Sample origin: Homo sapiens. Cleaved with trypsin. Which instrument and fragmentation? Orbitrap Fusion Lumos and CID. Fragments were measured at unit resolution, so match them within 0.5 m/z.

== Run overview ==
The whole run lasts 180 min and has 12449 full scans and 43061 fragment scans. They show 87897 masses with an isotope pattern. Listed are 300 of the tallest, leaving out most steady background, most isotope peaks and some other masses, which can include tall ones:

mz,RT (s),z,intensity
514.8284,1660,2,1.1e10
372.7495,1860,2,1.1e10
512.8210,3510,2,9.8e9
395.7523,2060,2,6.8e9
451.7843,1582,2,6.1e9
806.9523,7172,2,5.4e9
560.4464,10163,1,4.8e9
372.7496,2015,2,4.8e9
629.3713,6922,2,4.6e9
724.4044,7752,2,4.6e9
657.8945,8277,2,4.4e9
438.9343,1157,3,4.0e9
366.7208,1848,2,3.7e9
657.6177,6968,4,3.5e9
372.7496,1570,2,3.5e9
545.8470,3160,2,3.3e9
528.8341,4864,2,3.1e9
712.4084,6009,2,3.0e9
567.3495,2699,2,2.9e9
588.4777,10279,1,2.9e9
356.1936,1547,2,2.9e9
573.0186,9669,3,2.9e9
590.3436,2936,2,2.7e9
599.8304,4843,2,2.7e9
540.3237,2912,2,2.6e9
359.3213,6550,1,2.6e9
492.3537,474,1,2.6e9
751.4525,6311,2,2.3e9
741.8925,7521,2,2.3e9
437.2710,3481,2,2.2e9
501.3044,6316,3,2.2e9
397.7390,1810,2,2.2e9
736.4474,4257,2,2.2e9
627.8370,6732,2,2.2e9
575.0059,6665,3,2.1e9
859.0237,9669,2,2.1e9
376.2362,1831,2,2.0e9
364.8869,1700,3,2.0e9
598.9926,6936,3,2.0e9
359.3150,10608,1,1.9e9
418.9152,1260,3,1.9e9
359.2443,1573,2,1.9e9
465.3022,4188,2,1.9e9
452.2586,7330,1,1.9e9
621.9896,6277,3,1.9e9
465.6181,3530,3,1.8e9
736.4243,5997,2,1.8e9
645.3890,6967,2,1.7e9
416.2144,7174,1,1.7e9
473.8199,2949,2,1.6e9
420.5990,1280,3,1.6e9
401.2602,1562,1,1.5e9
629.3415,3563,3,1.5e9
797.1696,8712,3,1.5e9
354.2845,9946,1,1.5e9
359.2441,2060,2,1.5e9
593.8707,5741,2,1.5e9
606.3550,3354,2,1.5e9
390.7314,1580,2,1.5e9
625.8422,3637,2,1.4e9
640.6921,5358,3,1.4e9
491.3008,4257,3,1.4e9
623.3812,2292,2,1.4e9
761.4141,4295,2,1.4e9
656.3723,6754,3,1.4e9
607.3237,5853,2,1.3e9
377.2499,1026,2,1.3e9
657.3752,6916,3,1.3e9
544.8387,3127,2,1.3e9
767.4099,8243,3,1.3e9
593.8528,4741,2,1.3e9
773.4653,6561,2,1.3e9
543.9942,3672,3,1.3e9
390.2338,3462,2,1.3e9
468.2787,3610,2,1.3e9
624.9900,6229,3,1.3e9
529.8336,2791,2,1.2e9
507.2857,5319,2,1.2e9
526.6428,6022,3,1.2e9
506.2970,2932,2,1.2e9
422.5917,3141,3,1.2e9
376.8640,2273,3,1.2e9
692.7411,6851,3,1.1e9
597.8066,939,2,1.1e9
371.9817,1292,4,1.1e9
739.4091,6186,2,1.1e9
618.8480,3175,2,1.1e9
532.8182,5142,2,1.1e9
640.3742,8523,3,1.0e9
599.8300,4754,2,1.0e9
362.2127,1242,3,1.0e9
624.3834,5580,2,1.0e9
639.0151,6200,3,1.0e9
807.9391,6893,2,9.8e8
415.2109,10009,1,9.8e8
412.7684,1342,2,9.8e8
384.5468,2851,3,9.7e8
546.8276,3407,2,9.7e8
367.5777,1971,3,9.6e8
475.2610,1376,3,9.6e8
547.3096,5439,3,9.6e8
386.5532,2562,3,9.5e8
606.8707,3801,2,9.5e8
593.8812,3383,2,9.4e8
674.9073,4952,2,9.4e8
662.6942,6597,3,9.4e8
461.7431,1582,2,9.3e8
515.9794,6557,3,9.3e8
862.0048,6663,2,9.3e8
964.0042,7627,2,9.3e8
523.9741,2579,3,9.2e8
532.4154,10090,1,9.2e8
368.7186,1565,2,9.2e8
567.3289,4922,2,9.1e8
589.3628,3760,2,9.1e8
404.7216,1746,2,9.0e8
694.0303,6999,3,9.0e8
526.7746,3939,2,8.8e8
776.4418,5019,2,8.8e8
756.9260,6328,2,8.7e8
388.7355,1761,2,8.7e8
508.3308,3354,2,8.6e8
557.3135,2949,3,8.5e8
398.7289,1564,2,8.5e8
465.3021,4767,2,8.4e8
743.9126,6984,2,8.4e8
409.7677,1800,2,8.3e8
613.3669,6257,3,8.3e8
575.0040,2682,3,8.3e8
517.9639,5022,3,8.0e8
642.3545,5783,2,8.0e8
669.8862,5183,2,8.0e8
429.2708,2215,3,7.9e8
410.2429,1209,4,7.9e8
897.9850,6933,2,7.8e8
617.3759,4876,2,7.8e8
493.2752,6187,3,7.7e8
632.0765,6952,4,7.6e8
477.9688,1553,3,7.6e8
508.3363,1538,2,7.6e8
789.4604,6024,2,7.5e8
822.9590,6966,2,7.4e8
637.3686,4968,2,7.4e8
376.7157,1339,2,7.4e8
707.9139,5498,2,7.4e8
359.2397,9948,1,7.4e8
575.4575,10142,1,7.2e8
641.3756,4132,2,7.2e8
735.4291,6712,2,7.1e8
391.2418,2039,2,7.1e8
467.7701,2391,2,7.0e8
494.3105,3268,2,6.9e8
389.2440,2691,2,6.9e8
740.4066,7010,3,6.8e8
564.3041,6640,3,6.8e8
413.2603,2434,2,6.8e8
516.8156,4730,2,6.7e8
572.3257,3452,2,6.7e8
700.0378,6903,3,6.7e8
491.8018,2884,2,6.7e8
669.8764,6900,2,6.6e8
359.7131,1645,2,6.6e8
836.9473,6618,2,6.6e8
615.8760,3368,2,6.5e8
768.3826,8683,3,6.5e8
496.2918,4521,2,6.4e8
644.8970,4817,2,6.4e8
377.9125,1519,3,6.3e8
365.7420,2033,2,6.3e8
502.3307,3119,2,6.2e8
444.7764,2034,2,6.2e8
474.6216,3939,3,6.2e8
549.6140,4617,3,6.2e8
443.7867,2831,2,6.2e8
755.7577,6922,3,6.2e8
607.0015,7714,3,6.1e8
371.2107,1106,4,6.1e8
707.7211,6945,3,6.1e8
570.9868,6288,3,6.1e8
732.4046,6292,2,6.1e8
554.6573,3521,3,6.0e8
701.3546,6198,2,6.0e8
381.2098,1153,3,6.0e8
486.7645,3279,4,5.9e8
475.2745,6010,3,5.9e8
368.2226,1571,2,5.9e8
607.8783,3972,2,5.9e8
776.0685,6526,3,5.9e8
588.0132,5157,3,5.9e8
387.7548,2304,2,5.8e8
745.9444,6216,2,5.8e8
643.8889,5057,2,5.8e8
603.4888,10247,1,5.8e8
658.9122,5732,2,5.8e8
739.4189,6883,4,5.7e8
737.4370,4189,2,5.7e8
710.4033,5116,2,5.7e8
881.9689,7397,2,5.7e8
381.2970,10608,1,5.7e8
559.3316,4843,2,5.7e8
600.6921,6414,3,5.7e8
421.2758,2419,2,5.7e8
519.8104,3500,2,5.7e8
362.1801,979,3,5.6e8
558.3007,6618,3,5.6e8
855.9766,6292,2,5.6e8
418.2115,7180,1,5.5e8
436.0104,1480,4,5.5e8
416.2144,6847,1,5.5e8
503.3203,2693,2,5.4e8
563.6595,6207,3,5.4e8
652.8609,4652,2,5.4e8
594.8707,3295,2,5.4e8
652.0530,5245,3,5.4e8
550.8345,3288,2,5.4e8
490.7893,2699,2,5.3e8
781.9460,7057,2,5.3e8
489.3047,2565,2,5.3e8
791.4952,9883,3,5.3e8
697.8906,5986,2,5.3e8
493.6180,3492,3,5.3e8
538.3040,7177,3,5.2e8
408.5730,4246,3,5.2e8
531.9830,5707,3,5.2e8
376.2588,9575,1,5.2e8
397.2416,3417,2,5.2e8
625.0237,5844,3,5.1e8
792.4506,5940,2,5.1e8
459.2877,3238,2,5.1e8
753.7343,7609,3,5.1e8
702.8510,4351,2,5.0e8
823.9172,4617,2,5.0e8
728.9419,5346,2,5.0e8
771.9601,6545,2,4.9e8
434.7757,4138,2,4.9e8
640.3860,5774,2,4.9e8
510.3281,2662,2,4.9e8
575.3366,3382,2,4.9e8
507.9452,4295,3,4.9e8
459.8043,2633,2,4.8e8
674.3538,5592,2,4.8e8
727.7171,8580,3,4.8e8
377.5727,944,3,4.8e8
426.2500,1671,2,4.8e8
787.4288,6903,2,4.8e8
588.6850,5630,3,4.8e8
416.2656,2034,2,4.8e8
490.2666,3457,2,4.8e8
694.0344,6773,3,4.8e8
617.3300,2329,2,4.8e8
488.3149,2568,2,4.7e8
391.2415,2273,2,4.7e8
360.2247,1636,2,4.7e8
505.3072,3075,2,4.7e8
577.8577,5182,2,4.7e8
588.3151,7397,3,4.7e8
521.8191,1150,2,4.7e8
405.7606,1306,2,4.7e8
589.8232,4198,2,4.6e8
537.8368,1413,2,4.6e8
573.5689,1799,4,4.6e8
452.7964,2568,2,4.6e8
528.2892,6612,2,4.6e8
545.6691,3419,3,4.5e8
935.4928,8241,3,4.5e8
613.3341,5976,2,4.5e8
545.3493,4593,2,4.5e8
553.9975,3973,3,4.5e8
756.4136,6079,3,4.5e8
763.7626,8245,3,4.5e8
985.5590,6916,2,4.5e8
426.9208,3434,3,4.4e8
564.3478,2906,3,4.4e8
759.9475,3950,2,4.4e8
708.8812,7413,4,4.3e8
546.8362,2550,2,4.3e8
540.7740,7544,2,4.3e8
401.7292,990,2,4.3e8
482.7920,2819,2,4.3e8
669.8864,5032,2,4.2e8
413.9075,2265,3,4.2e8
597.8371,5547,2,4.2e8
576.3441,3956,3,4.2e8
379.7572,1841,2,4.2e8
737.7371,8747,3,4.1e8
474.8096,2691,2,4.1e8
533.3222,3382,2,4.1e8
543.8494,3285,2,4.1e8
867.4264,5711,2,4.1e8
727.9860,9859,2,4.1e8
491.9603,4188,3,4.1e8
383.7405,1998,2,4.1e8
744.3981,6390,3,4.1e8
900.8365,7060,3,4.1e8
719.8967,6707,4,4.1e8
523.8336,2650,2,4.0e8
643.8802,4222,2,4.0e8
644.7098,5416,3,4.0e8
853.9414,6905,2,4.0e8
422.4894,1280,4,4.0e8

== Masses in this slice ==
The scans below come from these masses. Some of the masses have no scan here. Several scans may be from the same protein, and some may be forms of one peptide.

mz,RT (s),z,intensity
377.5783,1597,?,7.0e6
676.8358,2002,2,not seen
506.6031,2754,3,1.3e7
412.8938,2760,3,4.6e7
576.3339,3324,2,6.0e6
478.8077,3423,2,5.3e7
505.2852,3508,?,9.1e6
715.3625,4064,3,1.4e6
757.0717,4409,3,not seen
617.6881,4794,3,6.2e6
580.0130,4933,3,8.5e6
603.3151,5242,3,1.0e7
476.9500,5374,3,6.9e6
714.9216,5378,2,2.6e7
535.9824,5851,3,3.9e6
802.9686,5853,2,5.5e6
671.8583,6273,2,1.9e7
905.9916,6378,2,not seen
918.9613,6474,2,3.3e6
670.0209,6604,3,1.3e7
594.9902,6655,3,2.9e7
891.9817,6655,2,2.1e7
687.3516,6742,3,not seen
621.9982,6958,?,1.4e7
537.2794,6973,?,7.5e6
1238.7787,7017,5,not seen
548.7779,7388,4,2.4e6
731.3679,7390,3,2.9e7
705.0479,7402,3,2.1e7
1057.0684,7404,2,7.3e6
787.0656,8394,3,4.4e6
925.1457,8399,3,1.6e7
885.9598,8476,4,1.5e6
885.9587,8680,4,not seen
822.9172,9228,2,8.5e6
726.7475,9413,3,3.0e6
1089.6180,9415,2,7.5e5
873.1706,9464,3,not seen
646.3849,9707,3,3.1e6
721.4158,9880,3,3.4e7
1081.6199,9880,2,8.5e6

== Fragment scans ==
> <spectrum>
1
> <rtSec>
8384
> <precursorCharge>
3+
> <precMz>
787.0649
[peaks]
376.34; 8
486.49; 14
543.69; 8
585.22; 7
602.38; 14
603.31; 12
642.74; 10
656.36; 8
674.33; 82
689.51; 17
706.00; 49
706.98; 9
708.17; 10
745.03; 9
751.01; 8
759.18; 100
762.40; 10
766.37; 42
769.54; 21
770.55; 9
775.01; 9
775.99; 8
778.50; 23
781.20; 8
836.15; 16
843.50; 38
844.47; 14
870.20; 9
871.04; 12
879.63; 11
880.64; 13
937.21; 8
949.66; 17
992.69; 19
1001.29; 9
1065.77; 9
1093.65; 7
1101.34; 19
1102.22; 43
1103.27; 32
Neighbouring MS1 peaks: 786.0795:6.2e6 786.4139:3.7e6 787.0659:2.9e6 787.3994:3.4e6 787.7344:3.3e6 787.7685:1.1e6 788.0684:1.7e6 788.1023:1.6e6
Shortlist:
* (tmt)-EQLQDMGLEDLFSPEK(tmt) + a sodium ion in place of a proton (+21.982 Da) (site open): 0.90
Annotated peaks: 376.34 = y1, 602.38 = y3, 689.51 = y4, 949.66 = y6, 759.18 = y11 2+, 880.64 = y13 2+, 937.21 = y14 2+, 1001.29 = y15 2+, 843.50 = b5, 706.00 = b10 2+, 762.40 = b11 2+, 836.15 = b12 2+, 879.63 = b13 2+, 585.22 = y3-NH3, 781.20 = prec-H2O 3+, 844.47 = b5 isotope

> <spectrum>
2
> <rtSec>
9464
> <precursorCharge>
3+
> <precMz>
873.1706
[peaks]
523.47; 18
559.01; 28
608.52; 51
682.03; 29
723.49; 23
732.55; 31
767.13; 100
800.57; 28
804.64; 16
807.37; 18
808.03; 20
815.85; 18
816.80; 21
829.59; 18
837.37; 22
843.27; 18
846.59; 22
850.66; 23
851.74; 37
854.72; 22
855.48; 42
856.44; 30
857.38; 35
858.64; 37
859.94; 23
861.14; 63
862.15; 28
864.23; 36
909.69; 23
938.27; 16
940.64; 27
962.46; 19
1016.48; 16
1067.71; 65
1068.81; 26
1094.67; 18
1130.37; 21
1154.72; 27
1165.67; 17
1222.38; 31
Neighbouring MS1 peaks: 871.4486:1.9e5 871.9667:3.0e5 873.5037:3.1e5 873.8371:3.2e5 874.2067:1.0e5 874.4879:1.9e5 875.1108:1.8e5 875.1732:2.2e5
Shortlist:
* (tmt)-GM(ox)LTGVIAGAVFTSPAVGSILAAIR: 0.90
Annotated peaks: 800.57 = y8, 1067.71 = y11, 1154.72 = y12, 804.64 = b6, 608.52 = b11 2+, 682.03 = b12 2+, 732.55 = b13 2+, 859.94 = b16 2+, 909.69 = b17 2+, 938.27 = b18 2+, 1094.67 = b21 2+, 1130.37 = b22 2+, 1165.67 = b23 2+, 1222.38 = b24 2+, 723.49 = b13-H2O 2+, 767.13 = b14-H2O 2+, 815.85 = y17 2+ or b15-H2O 2+, 1068.81 = y11 isotope

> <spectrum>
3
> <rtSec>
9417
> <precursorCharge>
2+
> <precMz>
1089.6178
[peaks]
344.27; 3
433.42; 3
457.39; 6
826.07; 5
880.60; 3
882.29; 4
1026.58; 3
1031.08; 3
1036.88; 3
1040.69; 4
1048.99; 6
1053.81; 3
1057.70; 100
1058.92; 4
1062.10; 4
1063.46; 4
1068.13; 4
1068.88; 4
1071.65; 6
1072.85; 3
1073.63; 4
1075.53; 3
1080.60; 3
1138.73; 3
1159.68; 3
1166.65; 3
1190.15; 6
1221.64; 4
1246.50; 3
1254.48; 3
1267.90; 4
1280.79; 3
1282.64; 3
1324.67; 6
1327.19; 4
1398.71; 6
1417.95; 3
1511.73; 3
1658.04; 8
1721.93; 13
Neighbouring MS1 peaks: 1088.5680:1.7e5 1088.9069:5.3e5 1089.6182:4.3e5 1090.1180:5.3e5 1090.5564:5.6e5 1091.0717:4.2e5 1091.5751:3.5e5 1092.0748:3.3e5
Shortlist:
* (tmt)-NIPLLFLQNITGFM(ox)VGR: 0.90
Annotated peaks: 1138.73 = y10, 1398.71 = y12, 1511.73 = y13, 1721.93 = y15, 344.27 = b1, 457.39 = b2, 1040.69 = b7, 1282.64 = b9, 1080.60 = prec-H2O 2+

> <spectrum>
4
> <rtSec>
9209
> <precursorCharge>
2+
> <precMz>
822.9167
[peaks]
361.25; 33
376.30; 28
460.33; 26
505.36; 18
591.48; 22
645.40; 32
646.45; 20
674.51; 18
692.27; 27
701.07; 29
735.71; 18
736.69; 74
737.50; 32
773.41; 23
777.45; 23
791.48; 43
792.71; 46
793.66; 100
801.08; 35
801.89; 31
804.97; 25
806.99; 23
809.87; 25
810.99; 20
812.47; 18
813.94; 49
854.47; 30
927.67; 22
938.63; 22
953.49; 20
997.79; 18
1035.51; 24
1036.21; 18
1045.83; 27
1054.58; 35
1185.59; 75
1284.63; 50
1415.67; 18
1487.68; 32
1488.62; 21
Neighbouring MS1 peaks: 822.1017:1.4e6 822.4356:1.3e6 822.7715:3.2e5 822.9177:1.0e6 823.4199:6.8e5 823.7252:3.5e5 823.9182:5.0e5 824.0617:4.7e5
Shortlist:
* (tmt)-MVMTVFAC(cam)LMGR: 0.99
Annotated peaks: 854.47 = y7, 953.49 = y8, 1054.58 = y9, 1185.59 = y10, 1284.63 = y11, 361.25 = b1, 460.33 = b2, 591.48 = b3, 692.27 = b4, 791.48 = b5, 938.63 = b6, 674.51 = b4-H2O, 773.41 = b5-H2O, 813.94 = prec-H2O 2+

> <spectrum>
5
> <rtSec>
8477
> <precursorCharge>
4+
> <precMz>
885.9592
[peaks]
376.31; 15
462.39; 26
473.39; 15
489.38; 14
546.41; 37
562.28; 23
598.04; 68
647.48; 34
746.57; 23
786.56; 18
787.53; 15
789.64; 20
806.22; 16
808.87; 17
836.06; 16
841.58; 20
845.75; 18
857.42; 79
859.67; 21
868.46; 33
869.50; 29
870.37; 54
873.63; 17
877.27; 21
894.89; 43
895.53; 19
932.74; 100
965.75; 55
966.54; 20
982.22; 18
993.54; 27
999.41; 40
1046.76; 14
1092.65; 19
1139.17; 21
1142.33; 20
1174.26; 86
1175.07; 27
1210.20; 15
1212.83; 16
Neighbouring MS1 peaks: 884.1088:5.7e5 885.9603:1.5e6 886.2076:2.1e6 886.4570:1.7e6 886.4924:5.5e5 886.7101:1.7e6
Shortlist:
* (tmt)-QFAPIHAEAPEFMEM(ox)SVEQEILVTGIK(tmt) and a sodium ion in place of a proton (+21.982 Da), position not fixed by the fragments: 0.25
* (tmt)-QFAPIHAEAPEFM(ox)EMSVEQEILVTGIK(tmt) plus a sodium ion in place of a proton (+21.982 Da), site not determined: 0.15
* another sequence or form: 0.60
Annotated peaks for the leading candidate: 376.31 = y1, 489.38 = y2, 546.41 = y3, 647.48 = y4, 746.57 = y5, 859.67 = y6, 857.42 = y13 2+, 1174.26 = y18 2+, 786.56 = b5, 462.39 = b6 2+, 598.04 = b9 2+, 895.53 = a6, 562.28 = b8 2+ or y8 2+

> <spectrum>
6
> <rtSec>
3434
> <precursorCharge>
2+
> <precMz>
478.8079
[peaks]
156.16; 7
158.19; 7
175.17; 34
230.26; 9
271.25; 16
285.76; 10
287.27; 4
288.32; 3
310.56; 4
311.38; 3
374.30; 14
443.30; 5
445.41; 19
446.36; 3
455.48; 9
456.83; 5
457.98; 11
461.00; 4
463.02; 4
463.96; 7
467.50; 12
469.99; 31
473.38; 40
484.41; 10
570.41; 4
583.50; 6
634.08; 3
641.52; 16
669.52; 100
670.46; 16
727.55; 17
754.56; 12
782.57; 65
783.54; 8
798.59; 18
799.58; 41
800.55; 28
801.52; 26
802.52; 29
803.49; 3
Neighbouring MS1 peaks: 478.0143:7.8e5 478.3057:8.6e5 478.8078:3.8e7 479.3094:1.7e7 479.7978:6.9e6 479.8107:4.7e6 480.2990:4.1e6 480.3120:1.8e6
Shortlist:
* (tmt)-GSVPVLR: 0.99
Annotated peaks: 175.17 = y1, 484.41 = y4, 583.50 = y5, 670.46 = y6, 287.27 = b1, 374.30 = b2, 473.38 = b3, 570.41 = b4, 669.52 = b5, 782.57 = b6, 158.19 = y1-NH3, 271.25 = y2-NH3, 455.48 = b3-H2O, 445.41 = a3, 641.52 = a5, 754.56 = a6, 469.99 = prec-H2O 2+, 783.54 = b6 isotope

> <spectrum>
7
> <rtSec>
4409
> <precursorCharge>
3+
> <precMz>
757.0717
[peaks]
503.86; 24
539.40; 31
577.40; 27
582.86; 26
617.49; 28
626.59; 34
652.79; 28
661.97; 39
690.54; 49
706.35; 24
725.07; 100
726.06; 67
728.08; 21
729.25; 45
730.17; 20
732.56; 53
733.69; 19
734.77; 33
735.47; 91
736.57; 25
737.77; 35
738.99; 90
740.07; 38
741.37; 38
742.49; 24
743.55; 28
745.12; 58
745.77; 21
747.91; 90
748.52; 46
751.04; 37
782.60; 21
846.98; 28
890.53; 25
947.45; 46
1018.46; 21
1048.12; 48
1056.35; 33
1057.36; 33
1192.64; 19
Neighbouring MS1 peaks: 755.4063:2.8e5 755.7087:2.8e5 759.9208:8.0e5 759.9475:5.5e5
Shortlist:
* (tmt)-K(tmt)ASSSSASSAGALESSLDR: 0.99
Annotated peaks: 577.40 = y5, 706.35 = y6, 947.45 = y9, 1018.46 = y10, 1192.64 = y12, 503.86 = b6 2+, 539.40 = b7 2+, 582.86 = b8 2+, 626.59 = b9 2+, 661.97 = b10 2+, 690.54 = b11 2+, 782.60 = b13 2+, 846.98 = b14 2+, 1048.12 = b18 2+, 617.49 = b9-H2O 2+, 652.79 = b10-H2O 2+, 890.53 = y8 or b15 2+, 751.04 = prec-H2O 3+

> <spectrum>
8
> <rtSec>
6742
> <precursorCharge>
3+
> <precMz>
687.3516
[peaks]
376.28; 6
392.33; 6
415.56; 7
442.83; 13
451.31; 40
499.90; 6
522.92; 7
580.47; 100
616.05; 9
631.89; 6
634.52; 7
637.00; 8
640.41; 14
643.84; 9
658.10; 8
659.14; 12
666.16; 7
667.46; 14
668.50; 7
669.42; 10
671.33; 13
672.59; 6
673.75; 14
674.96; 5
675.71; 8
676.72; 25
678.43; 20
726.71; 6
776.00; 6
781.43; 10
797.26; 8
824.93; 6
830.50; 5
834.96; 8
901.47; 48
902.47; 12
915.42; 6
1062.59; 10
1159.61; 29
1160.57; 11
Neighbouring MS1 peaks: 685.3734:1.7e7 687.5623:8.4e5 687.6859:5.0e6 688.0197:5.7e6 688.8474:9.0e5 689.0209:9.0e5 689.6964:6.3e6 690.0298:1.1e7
Shortlist:
* (tmt)-SSASGPNAPPALFELC(cam)GR: 0.90
Annotated peaks: 392.33 = y3, 634.52 = y5, 781.43 = y6, 1062.59 = y9, 1159.61 = y10, 580.47 = y10 2+, 616.05 = y11 2+, 830.50 = b7, 901.47 = b8, 451.31 = b8 2+, 499.90 = b9 2+, 640.41 = b12 2+, 834.96 = b15 2+, 522.92 = y9-H2O 2+, 376.28 = a2, 902.47 = b8 isotope, 1160.57 = y10 isotope

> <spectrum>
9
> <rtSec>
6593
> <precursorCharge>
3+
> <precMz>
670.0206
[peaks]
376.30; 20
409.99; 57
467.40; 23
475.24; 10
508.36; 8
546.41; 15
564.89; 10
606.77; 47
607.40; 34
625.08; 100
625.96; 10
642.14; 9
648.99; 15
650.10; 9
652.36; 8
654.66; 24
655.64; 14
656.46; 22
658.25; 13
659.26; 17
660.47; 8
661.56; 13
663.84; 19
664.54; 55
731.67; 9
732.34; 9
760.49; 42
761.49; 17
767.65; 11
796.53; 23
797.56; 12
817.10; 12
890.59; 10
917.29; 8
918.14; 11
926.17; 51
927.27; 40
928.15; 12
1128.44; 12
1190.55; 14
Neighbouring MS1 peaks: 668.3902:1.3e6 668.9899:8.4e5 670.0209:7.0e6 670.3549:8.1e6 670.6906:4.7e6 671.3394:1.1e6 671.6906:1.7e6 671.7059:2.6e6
Shortlist: unassigned

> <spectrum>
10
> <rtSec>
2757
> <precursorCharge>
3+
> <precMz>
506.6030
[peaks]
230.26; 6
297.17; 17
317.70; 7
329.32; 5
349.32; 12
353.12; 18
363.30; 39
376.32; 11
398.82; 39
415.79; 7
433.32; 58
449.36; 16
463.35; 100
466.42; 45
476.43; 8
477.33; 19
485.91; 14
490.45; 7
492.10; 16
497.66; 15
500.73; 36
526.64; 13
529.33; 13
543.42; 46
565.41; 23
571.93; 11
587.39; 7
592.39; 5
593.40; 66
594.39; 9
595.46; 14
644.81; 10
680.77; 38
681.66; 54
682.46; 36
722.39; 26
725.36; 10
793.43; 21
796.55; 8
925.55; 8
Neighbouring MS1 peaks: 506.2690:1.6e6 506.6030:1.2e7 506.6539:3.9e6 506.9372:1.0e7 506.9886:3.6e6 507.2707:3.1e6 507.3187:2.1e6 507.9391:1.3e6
Shortlist:
* (tmt)-VHVC(cam)AEC(cam)GK(tmt): 0.99
Annotated peaks: 376.32 = y1, 433.32 = y2, 593.40 = y3, 297.17 = y3 2+, 722.39 = y4, 793.43 = y5, 477.33 = y6 2+, 526.64 = y7 2+, 595.46 = y8 2+, 329.32 = b1, 466.42 = b2, 565.41 = b3, 725.36 = b4, 363.30 = b4 2+, 796.55 = b5, 398.82 = b5 2+, 925.55 = b6, 463.35 = b6 2+, 543.42 = b7 2+, 571.93 = b8 2+, 500.73 = prec-H2O 3+, 594.39 = y3 isotope

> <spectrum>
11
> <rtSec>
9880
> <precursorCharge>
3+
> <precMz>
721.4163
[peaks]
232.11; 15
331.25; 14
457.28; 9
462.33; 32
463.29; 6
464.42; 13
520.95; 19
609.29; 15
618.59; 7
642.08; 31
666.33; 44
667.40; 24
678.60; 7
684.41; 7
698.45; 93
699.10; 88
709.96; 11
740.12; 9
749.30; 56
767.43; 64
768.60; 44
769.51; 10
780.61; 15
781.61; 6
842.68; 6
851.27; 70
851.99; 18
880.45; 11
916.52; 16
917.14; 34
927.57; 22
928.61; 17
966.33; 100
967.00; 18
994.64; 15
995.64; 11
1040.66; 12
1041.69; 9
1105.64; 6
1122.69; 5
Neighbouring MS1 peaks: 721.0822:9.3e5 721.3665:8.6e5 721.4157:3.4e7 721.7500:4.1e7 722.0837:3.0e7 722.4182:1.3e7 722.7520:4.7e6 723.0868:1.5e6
Relative to scan 3, this peptide measures about 15.99 Da lighter. The peaks in common include scan 3's b2 and b7. Moved by the same mass: that scan's y10 to 1122.69.
Shortlist:
* (tmt)-NIPLLFLQNITGFMVGR: 0.99
Annotated peaks: 232.11 = y2, 331.25 = y3, 462.33 = y4, 609.29 = y5, 666.33 = y6, 767.43 = y7, 880.45 = y8, 1122.69 = y10, 618.59 = y11 2+, 457.28 = b2, 780.61 = b5, 927.57 = b6, 464.42 = b6 2+, 1040.66 = b7, 520.95 = b7 2+, 642.08 = b9 2+, 698.45 = b10 2+, 749.30 = b11 2+, 851.27 = b13 2+, 916.52 = b14 2+, 966.33 = b15 2+, 1105.64 = y10-NH3, 740.12 = b11-H2O 2+ or y13-NH3 2+, 994.64 = b16 2+ or y9, 463.29 = y4 isotope, 781.61 = b5 isotope, 1041.69 = b7 isotope

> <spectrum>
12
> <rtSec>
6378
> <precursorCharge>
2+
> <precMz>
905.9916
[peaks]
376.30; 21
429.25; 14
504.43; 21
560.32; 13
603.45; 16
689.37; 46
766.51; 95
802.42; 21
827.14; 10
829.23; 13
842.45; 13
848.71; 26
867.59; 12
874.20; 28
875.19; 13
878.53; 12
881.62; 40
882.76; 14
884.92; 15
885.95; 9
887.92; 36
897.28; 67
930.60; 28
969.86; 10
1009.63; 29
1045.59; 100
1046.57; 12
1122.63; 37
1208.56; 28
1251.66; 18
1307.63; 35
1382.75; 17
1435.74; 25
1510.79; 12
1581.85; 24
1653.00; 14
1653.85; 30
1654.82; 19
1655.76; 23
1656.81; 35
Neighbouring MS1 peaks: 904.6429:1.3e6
Shortlist:
* (tmt)-AQMELQDYVQK(tmt): 0.99
Annotated peaks: 376.30 = y1, 504.43 = y2, 603.45 = y3, 766.51 = y4, 881.62 = y5, 1009.63 = y6, 1122.63 = y7, 1251.66 = y8, 1382.75 = y9, 1510.79 = y10, 429.25 = b2, 560.32 = b3, 689.37 = b4, 802.42 = b5, 930.60 = b6, 1045.59 = b7, 1208.56 = b8, 1307.63 = b9, 1435.74 = b10, 897.28 = prec-H2O 2+, 882.76 = y5 isotope, 1046.57 = b7 isotope

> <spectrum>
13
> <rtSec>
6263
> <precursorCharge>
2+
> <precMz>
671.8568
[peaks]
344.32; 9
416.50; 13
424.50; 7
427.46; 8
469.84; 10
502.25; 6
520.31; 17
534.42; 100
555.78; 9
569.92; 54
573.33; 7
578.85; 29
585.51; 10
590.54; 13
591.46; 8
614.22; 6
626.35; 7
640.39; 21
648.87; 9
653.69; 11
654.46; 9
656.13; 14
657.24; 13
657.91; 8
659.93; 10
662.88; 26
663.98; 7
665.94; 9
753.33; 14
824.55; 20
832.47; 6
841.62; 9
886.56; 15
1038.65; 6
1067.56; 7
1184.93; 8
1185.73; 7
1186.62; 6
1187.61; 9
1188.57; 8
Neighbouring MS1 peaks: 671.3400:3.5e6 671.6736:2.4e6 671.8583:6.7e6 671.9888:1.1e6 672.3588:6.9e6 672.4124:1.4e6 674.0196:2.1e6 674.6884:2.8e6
Shortlist:
* (tmt)-RFGPPGPEAW: 0.99
Annotated peaks: 502.25 = y4, 656.13 = y6, 753.33 = y7, 590.54 = b3, 841.62 = b6, 469.84 = b7 2+, 1067.56 = b8, 534.42 = b8 2+, 569.92 = b9 2+, 573.33 = b3-NH3, 824.55 = b6-NH3, 662.88 = prec-H2O 2+

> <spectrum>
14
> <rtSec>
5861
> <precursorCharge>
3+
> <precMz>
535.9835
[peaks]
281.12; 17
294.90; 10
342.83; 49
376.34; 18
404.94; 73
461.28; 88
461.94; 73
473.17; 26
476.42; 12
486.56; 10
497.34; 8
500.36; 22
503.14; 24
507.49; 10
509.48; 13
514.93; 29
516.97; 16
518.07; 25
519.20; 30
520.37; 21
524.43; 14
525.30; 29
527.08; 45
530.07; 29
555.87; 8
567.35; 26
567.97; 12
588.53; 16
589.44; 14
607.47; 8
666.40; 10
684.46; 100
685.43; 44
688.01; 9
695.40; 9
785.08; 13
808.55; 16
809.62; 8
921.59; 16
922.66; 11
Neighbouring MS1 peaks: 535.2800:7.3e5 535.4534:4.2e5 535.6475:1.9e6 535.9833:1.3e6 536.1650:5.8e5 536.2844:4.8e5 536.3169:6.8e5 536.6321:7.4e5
Shortlist:
* (tmt)-APAPELLPANVAGR picked at isotope +1: 0.70
* another sequence or form: 0.30
Annotated peaks: 684.46 = y7, 342.83 = y7 2+, 695.40 = b5, 808.55 = b6, 404.94 = b6 2+, 921.59 = b7, 461.28 = b7 2+, 530.07 = prec-H2O 3+, 685.43 = y7 isotope, 809.62 = b6 isotope, 922.66 = b7 isotope

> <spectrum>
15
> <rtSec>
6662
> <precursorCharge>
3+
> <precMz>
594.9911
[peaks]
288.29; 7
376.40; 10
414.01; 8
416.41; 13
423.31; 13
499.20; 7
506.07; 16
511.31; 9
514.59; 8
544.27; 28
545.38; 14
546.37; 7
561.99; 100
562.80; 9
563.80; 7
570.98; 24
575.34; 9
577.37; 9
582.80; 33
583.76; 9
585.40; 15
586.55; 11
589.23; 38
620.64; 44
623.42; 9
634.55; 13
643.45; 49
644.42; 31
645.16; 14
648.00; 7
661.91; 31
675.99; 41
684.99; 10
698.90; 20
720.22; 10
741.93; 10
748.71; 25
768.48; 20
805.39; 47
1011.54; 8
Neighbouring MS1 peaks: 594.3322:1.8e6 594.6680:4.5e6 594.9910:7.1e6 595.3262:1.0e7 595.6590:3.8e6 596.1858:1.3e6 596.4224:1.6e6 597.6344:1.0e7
Shortlist:
* (tmt)-TYEPYGSLVQQIR: 0.99
Annotated peaks: 288.29 = y2, 416.41 = y3, 544.27 = y4, 643.45 = y5, 645.16 = y11 2+, 623.42 = b3, 720.22 = b4, 514.59 = b7 2+, 570.98 = b8 2+, 620.64 = b9 2+, 748.71 = b11 2+, 805.39 = b12 2+, 561.99 = b8-H2O 2+, 589.23 = prec-H2O 3+

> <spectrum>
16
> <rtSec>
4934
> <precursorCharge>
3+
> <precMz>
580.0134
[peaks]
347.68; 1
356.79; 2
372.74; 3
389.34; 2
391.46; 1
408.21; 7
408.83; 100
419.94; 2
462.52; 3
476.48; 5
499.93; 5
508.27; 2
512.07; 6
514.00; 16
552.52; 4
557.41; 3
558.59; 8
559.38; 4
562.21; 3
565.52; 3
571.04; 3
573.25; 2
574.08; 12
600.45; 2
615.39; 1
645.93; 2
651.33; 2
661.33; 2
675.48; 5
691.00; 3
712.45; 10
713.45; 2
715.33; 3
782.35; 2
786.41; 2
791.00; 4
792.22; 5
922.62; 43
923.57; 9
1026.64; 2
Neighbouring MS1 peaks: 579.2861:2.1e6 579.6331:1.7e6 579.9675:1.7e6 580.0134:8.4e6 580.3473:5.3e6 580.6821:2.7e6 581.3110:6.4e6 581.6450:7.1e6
Shortlist:
* (tmt)-NK(tmt)DPIPPELTR: 0.99
Annotated peaks: 389.34 = y3, 615.39 = y5, 712.45 = y6, 356.79 = y6 2+, 922.62 = y8, 408.83 = b3 2+, 1026.64 = b5, 514.00 = b5 2+, 675.48 = b8 2+, 574.08 = prec-H2O 3+, 713.45 = y6 isotope, 923.57 = y8 isotope

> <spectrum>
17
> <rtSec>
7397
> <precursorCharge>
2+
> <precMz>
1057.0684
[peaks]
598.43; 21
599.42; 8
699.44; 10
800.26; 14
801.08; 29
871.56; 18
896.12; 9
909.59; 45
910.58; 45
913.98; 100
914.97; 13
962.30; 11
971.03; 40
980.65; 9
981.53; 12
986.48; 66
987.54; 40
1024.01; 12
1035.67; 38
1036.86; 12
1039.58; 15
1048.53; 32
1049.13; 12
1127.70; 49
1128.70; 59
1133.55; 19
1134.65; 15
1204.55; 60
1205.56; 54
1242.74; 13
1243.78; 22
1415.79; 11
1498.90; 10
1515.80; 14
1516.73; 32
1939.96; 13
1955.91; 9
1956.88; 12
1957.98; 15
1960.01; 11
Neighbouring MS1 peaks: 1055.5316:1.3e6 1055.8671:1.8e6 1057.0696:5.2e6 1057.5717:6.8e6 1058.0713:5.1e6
Shortlist:
* (ac)-MNPEK(tmt)DFAPLTPNIVR: 0.99
Annotated peaks: 598.43 = y5, 699.44 = y6, 909.59 = y8, 980.65 = y9, 1127.70 = y10, 1242.74 = y11, 913.98 = y14 2+, 1939.96 = y15, 971.03 = y15 2+, 871.56 = b5, 986.48 = b6, 1133.55 = b7, 1204.55 = b8, 1515.80 = b11, 1048.53 = prec-H2O 2+, 599.42 = y5 isotope, 987.54 = b6 isotope, 1134.65 = b7 isotope, 1205.56 = b8 isotope

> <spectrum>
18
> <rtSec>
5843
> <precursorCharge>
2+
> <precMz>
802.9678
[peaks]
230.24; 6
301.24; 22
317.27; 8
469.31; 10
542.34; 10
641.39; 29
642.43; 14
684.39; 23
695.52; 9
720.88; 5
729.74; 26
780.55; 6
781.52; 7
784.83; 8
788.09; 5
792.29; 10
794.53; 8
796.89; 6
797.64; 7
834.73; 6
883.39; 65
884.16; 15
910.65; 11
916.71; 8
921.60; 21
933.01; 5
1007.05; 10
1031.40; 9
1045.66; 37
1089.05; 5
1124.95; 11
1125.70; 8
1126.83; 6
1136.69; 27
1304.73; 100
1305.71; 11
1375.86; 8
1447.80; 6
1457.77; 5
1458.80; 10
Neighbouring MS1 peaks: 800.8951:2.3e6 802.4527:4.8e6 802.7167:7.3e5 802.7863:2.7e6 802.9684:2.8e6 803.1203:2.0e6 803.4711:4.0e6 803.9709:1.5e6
Shortlist:
* (tmt)-APAPELLPANVAGR: 0.90
Annotated peaks: 684.39 = y7, 797.64 = y8, 910.65 = y9, 1136.69 = y11, 1304.73 = y13, 301.24 = b1, 469.31 = b3, 695.52 = b5, 921.60 = b7, 1305.71 = y13 isotope

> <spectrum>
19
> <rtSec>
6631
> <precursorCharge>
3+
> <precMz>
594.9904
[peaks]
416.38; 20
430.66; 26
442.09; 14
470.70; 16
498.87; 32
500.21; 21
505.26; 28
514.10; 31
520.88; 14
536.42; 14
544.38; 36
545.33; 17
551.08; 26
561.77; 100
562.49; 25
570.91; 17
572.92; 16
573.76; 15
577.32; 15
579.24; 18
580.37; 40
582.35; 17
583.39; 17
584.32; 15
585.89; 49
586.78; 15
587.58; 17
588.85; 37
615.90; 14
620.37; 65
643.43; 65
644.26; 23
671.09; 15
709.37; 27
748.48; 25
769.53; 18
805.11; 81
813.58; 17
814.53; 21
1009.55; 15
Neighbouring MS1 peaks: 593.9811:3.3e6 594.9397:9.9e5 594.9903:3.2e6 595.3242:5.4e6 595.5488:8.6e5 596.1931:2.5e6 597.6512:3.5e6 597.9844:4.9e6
Same precursor as scan 15. The peaks in common include that scan's b7 2+, b8 2+, b9 2+, b11 2+, b12 2+, y3, y4 and y5.
Shortlist:
* (tmt)-TYEPYGSLVQQIR: 0.90
Annotated peaks: 416.38 = y3, 544.38 = y4, 643.43 = y5, 470.70 = b6 2+, 514.10 = b7 2+, 570.91 = b8 2+, 620.37 = b9 2+, 748.48 = b11 2+, 805.11 = b12 2+, 1009.55 = b7-H2O, 561.77 = b8-H2O 2+, 545.33 = y4 isotope, 644.26 = y5 isotope

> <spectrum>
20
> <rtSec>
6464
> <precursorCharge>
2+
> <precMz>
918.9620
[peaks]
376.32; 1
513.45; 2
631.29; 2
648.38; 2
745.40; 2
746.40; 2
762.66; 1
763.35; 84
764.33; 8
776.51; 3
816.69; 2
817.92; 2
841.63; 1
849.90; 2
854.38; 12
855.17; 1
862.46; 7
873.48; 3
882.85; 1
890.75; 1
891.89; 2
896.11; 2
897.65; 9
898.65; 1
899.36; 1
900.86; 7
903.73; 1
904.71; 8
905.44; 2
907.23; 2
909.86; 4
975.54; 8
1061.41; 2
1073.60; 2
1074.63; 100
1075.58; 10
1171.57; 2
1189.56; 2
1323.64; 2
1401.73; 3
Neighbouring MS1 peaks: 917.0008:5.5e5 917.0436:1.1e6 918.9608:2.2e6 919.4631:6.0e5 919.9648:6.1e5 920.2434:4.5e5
Shortlist:
* (tmt)-FSALQQAVPTESTDN: 0.99
Annotated peaks: 763.35 = y7, 862.46 = y8, 1061.41 = y10, 648.38 = b4, 776.51 = b5, 904.71 = b6, 975.54 = b7, 1074.63 = b8, 1401.73 = b11, 745.40 = y7-H2O, 631.29 = b4-NH3, 909.86 = prec-H2O 2+, 746.40 = y7-H2O isotope, 764.33 = y7 isotope, 1075.58 = b8 isotope

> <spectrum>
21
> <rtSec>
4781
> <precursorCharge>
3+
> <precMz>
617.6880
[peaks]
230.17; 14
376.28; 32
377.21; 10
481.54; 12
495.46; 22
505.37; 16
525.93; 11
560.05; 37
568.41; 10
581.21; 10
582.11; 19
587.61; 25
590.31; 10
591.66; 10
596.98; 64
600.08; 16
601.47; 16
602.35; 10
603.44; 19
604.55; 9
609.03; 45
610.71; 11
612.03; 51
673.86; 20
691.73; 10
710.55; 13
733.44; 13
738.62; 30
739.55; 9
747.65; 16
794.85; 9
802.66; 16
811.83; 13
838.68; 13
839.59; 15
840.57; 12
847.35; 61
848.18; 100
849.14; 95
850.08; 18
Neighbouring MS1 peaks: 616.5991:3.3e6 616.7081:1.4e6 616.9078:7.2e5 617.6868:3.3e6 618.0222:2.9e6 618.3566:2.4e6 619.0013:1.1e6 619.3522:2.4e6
Shortlist:
* (tmt)-K(tmt)LC(cam)EEDLEK(tmt): 0.95
Annotated peaks: 376.28 = y1, 505.37 = y2, 733.44 = y4, 587.61 = b1, 495.46 = b4 2+, 560.05 = b5 2+, 673.86 = b7 2+, 738.62 = b8 2+, 601.47 = y3-NH3, 612.03 = prec-H2O 3+, 377.21 = y1 isotope

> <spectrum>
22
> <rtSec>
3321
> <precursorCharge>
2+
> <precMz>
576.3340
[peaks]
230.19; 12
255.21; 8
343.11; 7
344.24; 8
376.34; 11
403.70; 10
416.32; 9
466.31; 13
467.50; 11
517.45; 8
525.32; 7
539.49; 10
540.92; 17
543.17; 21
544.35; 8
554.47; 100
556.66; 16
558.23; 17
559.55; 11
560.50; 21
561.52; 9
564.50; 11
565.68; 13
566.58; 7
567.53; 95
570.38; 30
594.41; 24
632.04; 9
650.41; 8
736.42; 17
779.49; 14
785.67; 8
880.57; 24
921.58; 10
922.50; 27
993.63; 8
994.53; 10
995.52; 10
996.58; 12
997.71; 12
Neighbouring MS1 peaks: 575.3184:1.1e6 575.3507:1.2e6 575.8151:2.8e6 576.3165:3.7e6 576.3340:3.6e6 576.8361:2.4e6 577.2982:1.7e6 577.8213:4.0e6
Shortlist: unidentified

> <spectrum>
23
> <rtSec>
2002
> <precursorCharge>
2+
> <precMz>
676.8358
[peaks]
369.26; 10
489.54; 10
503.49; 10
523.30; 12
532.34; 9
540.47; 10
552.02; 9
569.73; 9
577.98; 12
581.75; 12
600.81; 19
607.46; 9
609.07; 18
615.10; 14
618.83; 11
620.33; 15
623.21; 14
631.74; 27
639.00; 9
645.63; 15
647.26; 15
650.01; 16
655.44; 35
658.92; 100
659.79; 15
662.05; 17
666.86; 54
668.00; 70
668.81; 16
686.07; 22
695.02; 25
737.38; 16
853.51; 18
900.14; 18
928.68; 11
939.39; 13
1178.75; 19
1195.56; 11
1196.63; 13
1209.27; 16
Shortlist: unidentified

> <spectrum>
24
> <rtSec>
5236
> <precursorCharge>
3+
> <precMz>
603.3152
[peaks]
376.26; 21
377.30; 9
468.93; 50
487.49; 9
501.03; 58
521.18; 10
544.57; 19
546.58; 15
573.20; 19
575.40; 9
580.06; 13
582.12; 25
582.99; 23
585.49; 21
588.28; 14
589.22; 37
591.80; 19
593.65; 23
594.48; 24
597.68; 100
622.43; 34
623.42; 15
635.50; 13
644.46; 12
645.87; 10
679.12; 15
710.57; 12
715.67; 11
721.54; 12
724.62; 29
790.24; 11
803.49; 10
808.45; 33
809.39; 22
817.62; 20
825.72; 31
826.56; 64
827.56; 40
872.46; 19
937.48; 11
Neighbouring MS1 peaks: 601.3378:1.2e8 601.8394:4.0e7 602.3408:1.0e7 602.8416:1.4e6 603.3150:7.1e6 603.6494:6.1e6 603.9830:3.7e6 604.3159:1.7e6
Shortlist:
* (tmt)-TRPSSLESVTC(cam)WR: 0.99
Annotated peaks: 521.18 = y3, 622.43 = y4, 721.54 = y5, 808.45 = y6, 937.48 = y7, 468.93 = y7 2+, 501.03 = b7 2+, 544.57 = b8 2+, 644.46 = b10 2+, 724.62 = b11 2+, 817.62 = b12 2+, 635.50 = b10-H2O 2+, 487.49 = b2 or y12-H2O 3+, 597.68 = prec-H2O 3+, 623.42 = y4 isotope, 809.39 = y6 isotope

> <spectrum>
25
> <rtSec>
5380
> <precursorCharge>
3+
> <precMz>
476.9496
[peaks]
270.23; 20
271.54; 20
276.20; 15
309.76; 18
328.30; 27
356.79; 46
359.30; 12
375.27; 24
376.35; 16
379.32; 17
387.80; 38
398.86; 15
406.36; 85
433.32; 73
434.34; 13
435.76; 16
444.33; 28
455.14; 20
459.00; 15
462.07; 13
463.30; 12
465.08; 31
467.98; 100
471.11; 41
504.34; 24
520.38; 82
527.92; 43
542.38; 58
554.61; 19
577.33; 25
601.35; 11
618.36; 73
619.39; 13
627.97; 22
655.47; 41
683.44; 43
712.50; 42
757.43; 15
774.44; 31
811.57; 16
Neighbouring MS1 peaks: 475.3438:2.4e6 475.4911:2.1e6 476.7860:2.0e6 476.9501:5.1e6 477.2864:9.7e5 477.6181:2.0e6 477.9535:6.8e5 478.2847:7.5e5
Shortlist:
* (tmt)-QLAIGVNEVTR: 0.99
Annotated peaks: 276.20 = y2, 375.27 = y3, 504.34 = y4, 618.36 = y5, 309.76 = y5 2+, 359.30 = y6 2+, 774.44 = y7, 387.80 = y7 2+, 444.33 = y8 2+, 542.38 = b3, 655.47 = b4, 712.50 = b5, 356.79 = b5 2+, 811.57 = b6, 406.36 = b6 2+, 527.92 = b8 2+, 577.33 = b9 2+, 627.97 = b10 2+, 601.35 = y5-NH3, 757.43 = y7-NH3, 471.11 = prec-H2O 3+, 619.39 = y5 isotope

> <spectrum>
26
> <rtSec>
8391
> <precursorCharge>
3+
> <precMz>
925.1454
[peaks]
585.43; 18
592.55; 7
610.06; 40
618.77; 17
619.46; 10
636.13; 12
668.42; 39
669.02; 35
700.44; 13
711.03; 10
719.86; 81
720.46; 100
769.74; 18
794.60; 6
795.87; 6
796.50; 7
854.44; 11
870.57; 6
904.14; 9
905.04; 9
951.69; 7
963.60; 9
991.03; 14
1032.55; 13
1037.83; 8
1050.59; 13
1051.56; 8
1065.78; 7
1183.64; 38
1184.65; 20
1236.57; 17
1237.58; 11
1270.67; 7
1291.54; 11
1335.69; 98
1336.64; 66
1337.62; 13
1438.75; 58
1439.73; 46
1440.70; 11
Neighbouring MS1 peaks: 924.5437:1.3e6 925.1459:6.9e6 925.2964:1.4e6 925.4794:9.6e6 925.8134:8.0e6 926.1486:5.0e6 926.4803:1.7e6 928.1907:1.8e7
Shortlist:
* (tmt)-FLQTEDSWVPASPDTGLDPLTVR: 0.99
Annotated peaks: 585.43 = y5, 700.44 = y6, 870.57 = y8, 1183.64 = y11, 592.55 = y11 2+, 1270.67 = y12, 636.13 = y12 2+, 1438.75 = y14, 719.86 = y14 2+, 769.74 = y15 2+, 1050.59 = b7, 1236.57 = b8, 1335.69 = b9, 668.42 = b9 2+, 795.87 = b12 2+, 1037.83 = b17 2+, 796.50 = y7-NH3, 711.03 = y14-H2O 2+, 1032.55 = b7-H2O, 963.60 = b6 or y18 2+, 1051.56 = b7 isotope, 1184.65 = y11 isotope, 1237.58 = b8 isotope, 1336.64 = b9 isotope, 1439.73 = y14 isotope

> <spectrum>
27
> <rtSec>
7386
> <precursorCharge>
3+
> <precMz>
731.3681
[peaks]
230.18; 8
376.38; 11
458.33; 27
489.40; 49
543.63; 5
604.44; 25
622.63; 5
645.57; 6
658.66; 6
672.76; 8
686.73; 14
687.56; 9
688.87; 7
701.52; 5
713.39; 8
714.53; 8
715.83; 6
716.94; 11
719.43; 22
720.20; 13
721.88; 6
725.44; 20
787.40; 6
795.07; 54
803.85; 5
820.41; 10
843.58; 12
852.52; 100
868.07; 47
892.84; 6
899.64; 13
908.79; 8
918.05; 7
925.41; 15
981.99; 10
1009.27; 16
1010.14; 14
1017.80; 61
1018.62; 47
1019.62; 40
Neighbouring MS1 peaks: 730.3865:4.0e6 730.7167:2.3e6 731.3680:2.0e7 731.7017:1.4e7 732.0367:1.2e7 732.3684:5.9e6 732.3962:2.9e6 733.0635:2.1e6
Shortlist:
* (tmt)-IDINMSGFNETDDLK(tmt) and a sodium ion in place of a proton (+21.982 Da), position not fixed by the fragments: 0.90
Annotated peaks: 376.38 = y1, 489.40 = y2, 604.44 = y3, 719.43 = y4, 820.41 = y5, 645.57 = y9 2+, 688.87 = y10 2+, 868.07 = y13 2+, 925.41 = y14 2+, 458.33 = b2, 686.73 = b10 2+, 795.07 = b12 2+, 852.52 = b13 2+, 701.52 = y4-H2O, 843.58 = b13-H2O 2+, 725.44 = prec-H2O 3+

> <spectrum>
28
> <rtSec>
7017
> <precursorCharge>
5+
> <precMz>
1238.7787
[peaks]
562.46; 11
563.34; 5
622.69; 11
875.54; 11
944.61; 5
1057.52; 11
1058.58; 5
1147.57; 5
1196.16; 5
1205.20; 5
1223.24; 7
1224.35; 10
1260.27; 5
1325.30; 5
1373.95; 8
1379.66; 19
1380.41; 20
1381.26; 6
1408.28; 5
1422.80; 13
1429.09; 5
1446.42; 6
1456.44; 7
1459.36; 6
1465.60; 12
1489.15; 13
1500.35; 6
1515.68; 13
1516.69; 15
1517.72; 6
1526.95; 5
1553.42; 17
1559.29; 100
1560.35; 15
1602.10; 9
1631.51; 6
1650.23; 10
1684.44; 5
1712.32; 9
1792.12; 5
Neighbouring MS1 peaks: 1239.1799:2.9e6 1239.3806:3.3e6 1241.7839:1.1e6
Shortlist: unknown

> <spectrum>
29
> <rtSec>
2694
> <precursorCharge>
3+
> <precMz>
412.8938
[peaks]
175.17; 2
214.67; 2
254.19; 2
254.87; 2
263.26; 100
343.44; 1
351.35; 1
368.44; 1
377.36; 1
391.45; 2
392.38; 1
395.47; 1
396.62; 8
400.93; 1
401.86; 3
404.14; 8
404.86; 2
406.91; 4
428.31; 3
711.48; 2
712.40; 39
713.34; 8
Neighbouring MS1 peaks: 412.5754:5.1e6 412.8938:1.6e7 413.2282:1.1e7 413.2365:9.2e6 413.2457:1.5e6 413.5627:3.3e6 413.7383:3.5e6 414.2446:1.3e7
Shortlist: not identified

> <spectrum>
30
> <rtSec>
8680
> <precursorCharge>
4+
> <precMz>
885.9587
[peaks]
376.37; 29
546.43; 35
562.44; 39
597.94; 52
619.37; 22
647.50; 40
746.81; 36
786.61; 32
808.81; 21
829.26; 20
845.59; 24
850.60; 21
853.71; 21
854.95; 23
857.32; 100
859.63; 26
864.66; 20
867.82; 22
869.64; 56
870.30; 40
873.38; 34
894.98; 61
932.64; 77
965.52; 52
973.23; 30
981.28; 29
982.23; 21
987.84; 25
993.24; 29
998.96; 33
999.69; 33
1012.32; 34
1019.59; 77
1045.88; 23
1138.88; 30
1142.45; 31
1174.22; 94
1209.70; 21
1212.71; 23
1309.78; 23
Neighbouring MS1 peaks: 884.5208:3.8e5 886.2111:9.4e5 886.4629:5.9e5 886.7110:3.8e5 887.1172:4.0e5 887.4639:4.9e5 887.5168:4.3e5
Shortlist:
* (tmt)-QFAPIHAEAPEFMEM(ox)SVEQEILVTGIK(tmt) with a sodium ion in place of a proton (+21.982 Da); the site is not settled: 0.20
* (tmt)-QFAPIHAEAPEFM(ox)EMSVEQEILVTGIK(tmt) with a sodium ion in place of a proton (+21.982 Da) (unlocalised): 0.15
* another sequence or form: 0.65
Annotated peaks for the leading candidate: 376.37 = y1, 546.43 = y3, 647.50 = y4, 859.63 = y6, 857.32 = y13 2+, 987.84 = y15 2+, 1174.22 = y18 2+, 1309.78 = y21 2+, 786.61 = b5, 597.94 = b9 2+, 562.44 = b8 2+ or y8 2+, 1209.70 = y19 2+ or b19 2+

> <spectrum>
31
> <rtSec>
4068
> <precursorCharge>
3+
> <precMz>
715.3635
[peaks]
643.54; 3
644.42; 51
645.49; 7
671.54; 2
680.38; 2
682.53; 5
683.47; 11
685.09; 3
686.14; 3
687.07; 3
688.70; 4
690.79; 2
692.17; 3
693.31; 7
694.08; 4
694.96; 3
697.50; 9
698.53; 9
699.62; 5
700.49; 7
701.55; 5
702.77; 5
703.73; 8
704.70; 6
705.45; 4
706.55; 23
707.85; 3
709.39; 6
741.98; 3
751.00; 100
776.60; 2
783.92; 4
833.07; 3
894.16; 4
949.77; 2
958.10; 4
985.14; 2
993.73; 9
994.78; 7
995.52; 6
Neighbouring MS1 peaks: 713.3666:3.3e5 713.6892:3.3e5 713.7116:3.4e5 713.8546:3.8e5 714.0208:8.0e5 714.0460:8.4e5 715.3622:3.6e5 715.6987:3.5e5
Shortlist:
* (tmt)-SYLSGGAGAAGGGGADPGNK(tmt) and a sodium ion in place of a proton (+21.982 Da), position not fixed by the fragments: 0.40
* another sequence or form: 0.60
Annotated peaks: 644.42 = y4, 680.38 = b4, 993.73 = b9, 751.00 = b16 2+, 645.49 = y4 isotope, 994.78 = b9 isotope

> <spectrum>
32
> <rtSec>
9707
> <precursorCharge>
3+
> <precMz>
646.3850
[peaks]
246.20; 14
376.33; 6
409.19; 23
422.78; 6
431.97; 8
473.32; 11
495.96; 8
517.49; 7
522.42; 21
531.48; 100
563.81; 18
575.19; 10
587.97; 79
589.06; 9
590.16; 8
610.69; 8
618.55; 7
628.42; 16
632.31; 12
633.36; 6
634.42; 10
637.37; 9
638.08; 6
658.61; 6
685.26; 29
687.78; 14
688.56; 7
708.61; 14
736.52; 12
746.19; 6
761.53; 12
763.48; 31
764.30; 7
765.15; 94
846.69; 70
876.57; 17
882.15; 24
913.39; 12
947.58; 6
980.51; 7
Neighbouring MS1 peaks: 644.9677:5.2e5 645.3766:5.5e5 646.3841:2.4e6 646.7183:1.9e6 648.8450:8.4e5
Shortlist:
* (tmt)-LATFVTQALIQLYAR: 0.90
Annotated peaks: 246.20 = y2, 409.19 = y3, 522.42 = y4, 763.48 = y6, 876.57 = y7, 947.58 = y8, 761.53 = b5, 431.97 = b6 2+, 495.96 = b7 2+, 531.48 = b8 2+, 587.97 = b9 2+, 708.61 = b11 2+, 765.15 = b12 2+, 846.69 = b13 2+, 882.15 = b14 2+, 632.31 = y5-H2O, 634.42 = a4, 764.30 = y6 isotope

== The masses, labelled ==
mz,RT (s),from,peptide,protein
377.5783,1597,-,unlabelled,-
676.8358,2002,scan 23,unlabelled,-
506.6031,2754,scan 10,(tmt)-VHVC(cam)AEC(cam)GK(tmt),YY1 (or a close relative)
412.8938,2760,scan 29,unlabelled,-
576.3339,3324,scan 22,unlabelled,-
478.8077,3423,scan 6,(tmt)-GSVPVLR,POLD1
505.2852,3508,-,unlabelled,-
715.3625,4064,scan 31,(tmt)-SYLSGGAGAAGGGGADPGNK(tmt) + a sodium ion in place of a proton (+21.982 Da) (site open) (only a guess),"YY1, if the peptide is right"
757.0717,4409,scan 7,(tmt)-K(tmt)ASSSSASSAGALESSLDR,RPRD2
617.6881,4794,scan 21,(tmt)-K(tmt)LC(cam)EEDLEK(tmt),ZHX2
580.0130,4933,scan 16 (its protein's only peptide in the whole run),(tmt)-NK(tmt)DPIPPELTR,MYO19 (rests on one peptide)
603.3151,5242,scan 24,(tmt)-TRPSSLESVTC(cam)WR,LRRC41
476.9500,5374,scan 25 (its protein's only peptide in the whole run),(tmt)-QLAIGVNEVTR,RPP38 (rests on one peptide)
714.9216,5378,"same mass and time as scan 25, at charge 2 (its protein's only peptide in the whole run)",(tmt)-QLAIGVNEVTR,RPP38 (rests on one peptide)
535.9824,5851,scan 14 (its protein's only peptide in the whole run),(tmt)-APAPELLPANVAGR picked at isotope +1 (uncertain),"TSEN54, if the peptide is right (rests on one peptide)"
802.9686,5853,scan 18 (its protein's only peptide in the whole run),(tmt)-APAPELLPANVAGR,TSEN54 (rests on one peptide)
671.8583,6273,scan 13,(tmt)-RFGPPGPEAW,POLD1
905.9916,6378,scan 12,(tmt)-AQMELQDYVQK(tmt),NR2C2
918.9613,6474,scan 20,(tmt)-FSALQQAVPTESTDN,EIF4G1
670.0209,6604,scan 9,unlabelled,-
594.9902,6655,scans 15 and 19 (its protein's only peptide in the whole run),(tmt)-TYEPYGSLVQQIR,IFI44 (rests on one peptide)
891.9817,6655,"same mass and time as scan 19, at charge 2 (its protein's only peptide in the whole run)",(tmt)-TYEPYGSLVQQIR,IFI44 (rests on one peptide)
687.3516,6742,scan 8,(tmt)-SSASGPNAPPALFELC(cam)GR,LRRC41
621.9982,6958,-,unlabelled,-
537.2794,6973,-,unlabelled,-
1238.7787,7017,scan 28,unlabelled,-
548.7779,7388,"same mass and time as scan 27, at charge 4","(tmt)-IDINMSGFNETDDLK(tmt) plus a sodium ion in place of a proton (+21.982 Da), site not determined",PLS3
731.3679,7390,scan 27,"(tmt)-IDINMSGFNETDDLK(tmt) and a sodium ion in place of a proton (+21.982 Da), position not fixed by the fragments",PLS3
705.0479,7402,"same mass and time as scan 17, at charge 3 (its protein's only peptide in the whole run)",(ac)-MNPEK(tmt)DFAPLTPNIVR,VAC14 (rests on one peptide)
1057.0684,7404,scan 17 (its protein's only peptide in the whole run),(ac)-MNPEK(tmt)DFAPLTPNIVR,VAC14 (rests on one peptide)
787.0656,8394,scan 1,(tmt)-EQLQDMGLEDLFSPEK(tmt) with a sodium ion in place of a proton (+21.982 Da); the site is not settled,"SERPINC1 of Bos taurus, a contaminant"
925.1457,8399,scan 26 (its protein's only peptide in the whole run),(tmt)-FLQTEDSWVPASPDTGLDPLTVR,RPP25L (rests on one peptide)
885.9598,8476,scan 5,(tmt)-QFAPIHAEAPEFMEM(ox)SVEQEILVTGIK(tmt) with a sodium ion in place of a proton (+21.982 Da) (unlocalised) (only a guess),"ATP5F1B, if the peptide is right"
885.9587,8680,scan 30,(tmt)-QFAPIHAEAPEFMEM(ox)SVEQEILVTGIK(tmt) with a sodium ion in place of a proton (+21.982 Da); the site is not settled (only a guess),"ATP5F1B, if the peptide is right"
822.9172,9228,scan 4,(tmt)-MVMTVFAC(cam)LMGR,PLS3
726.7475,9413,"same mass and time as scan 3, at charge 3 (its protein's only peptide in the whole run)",(tmt)-NIPLLFLQNITGFM(ox)VGR,MCCC2 (rests on one peptide)
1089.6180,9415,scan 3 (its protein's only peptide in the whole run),(tmt)-NIPLLFLQNITGFM(ox)VGR,MCCC2 (rests on one peptide)
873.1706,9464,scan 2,(tmt)-GM(ox)LTGVIAGAVFTSPAVGSILAAIR,TKFC
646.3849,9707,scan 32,(tmt)-LATFVTQALIQLYAR,XPO7
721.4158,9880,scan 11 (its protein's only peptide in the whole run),(tmt)-NIPLLFLQNITGFMVGR,MCCC2 (rests on one peptide)
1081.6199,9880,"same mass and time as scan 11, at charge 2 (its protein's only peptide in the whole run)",(tmt)-NIPLLFLQNITGFMVGR,MCCC2 (rests on one peptide)

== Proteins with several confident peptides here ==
- Scans 4 and 27: 2 peptides of Plastin-3 (PLS3, P13797). These scans cover residues 321-335 and 614-625 of its 630 residues.
- Scans 6 and 13: 2 peptides of DNA polymerase delta catalytic subunit (POLD1, P28340). These scans cover residues 120-126 and 1098-1107 of its 1107 residues.
- Scans 8 and 24: 2 peptides of Leucine-rich repeat-containing protein 41 (LRRC41, Q15345). These scans cover residues 35-52 and 113-125 of its 812 residues.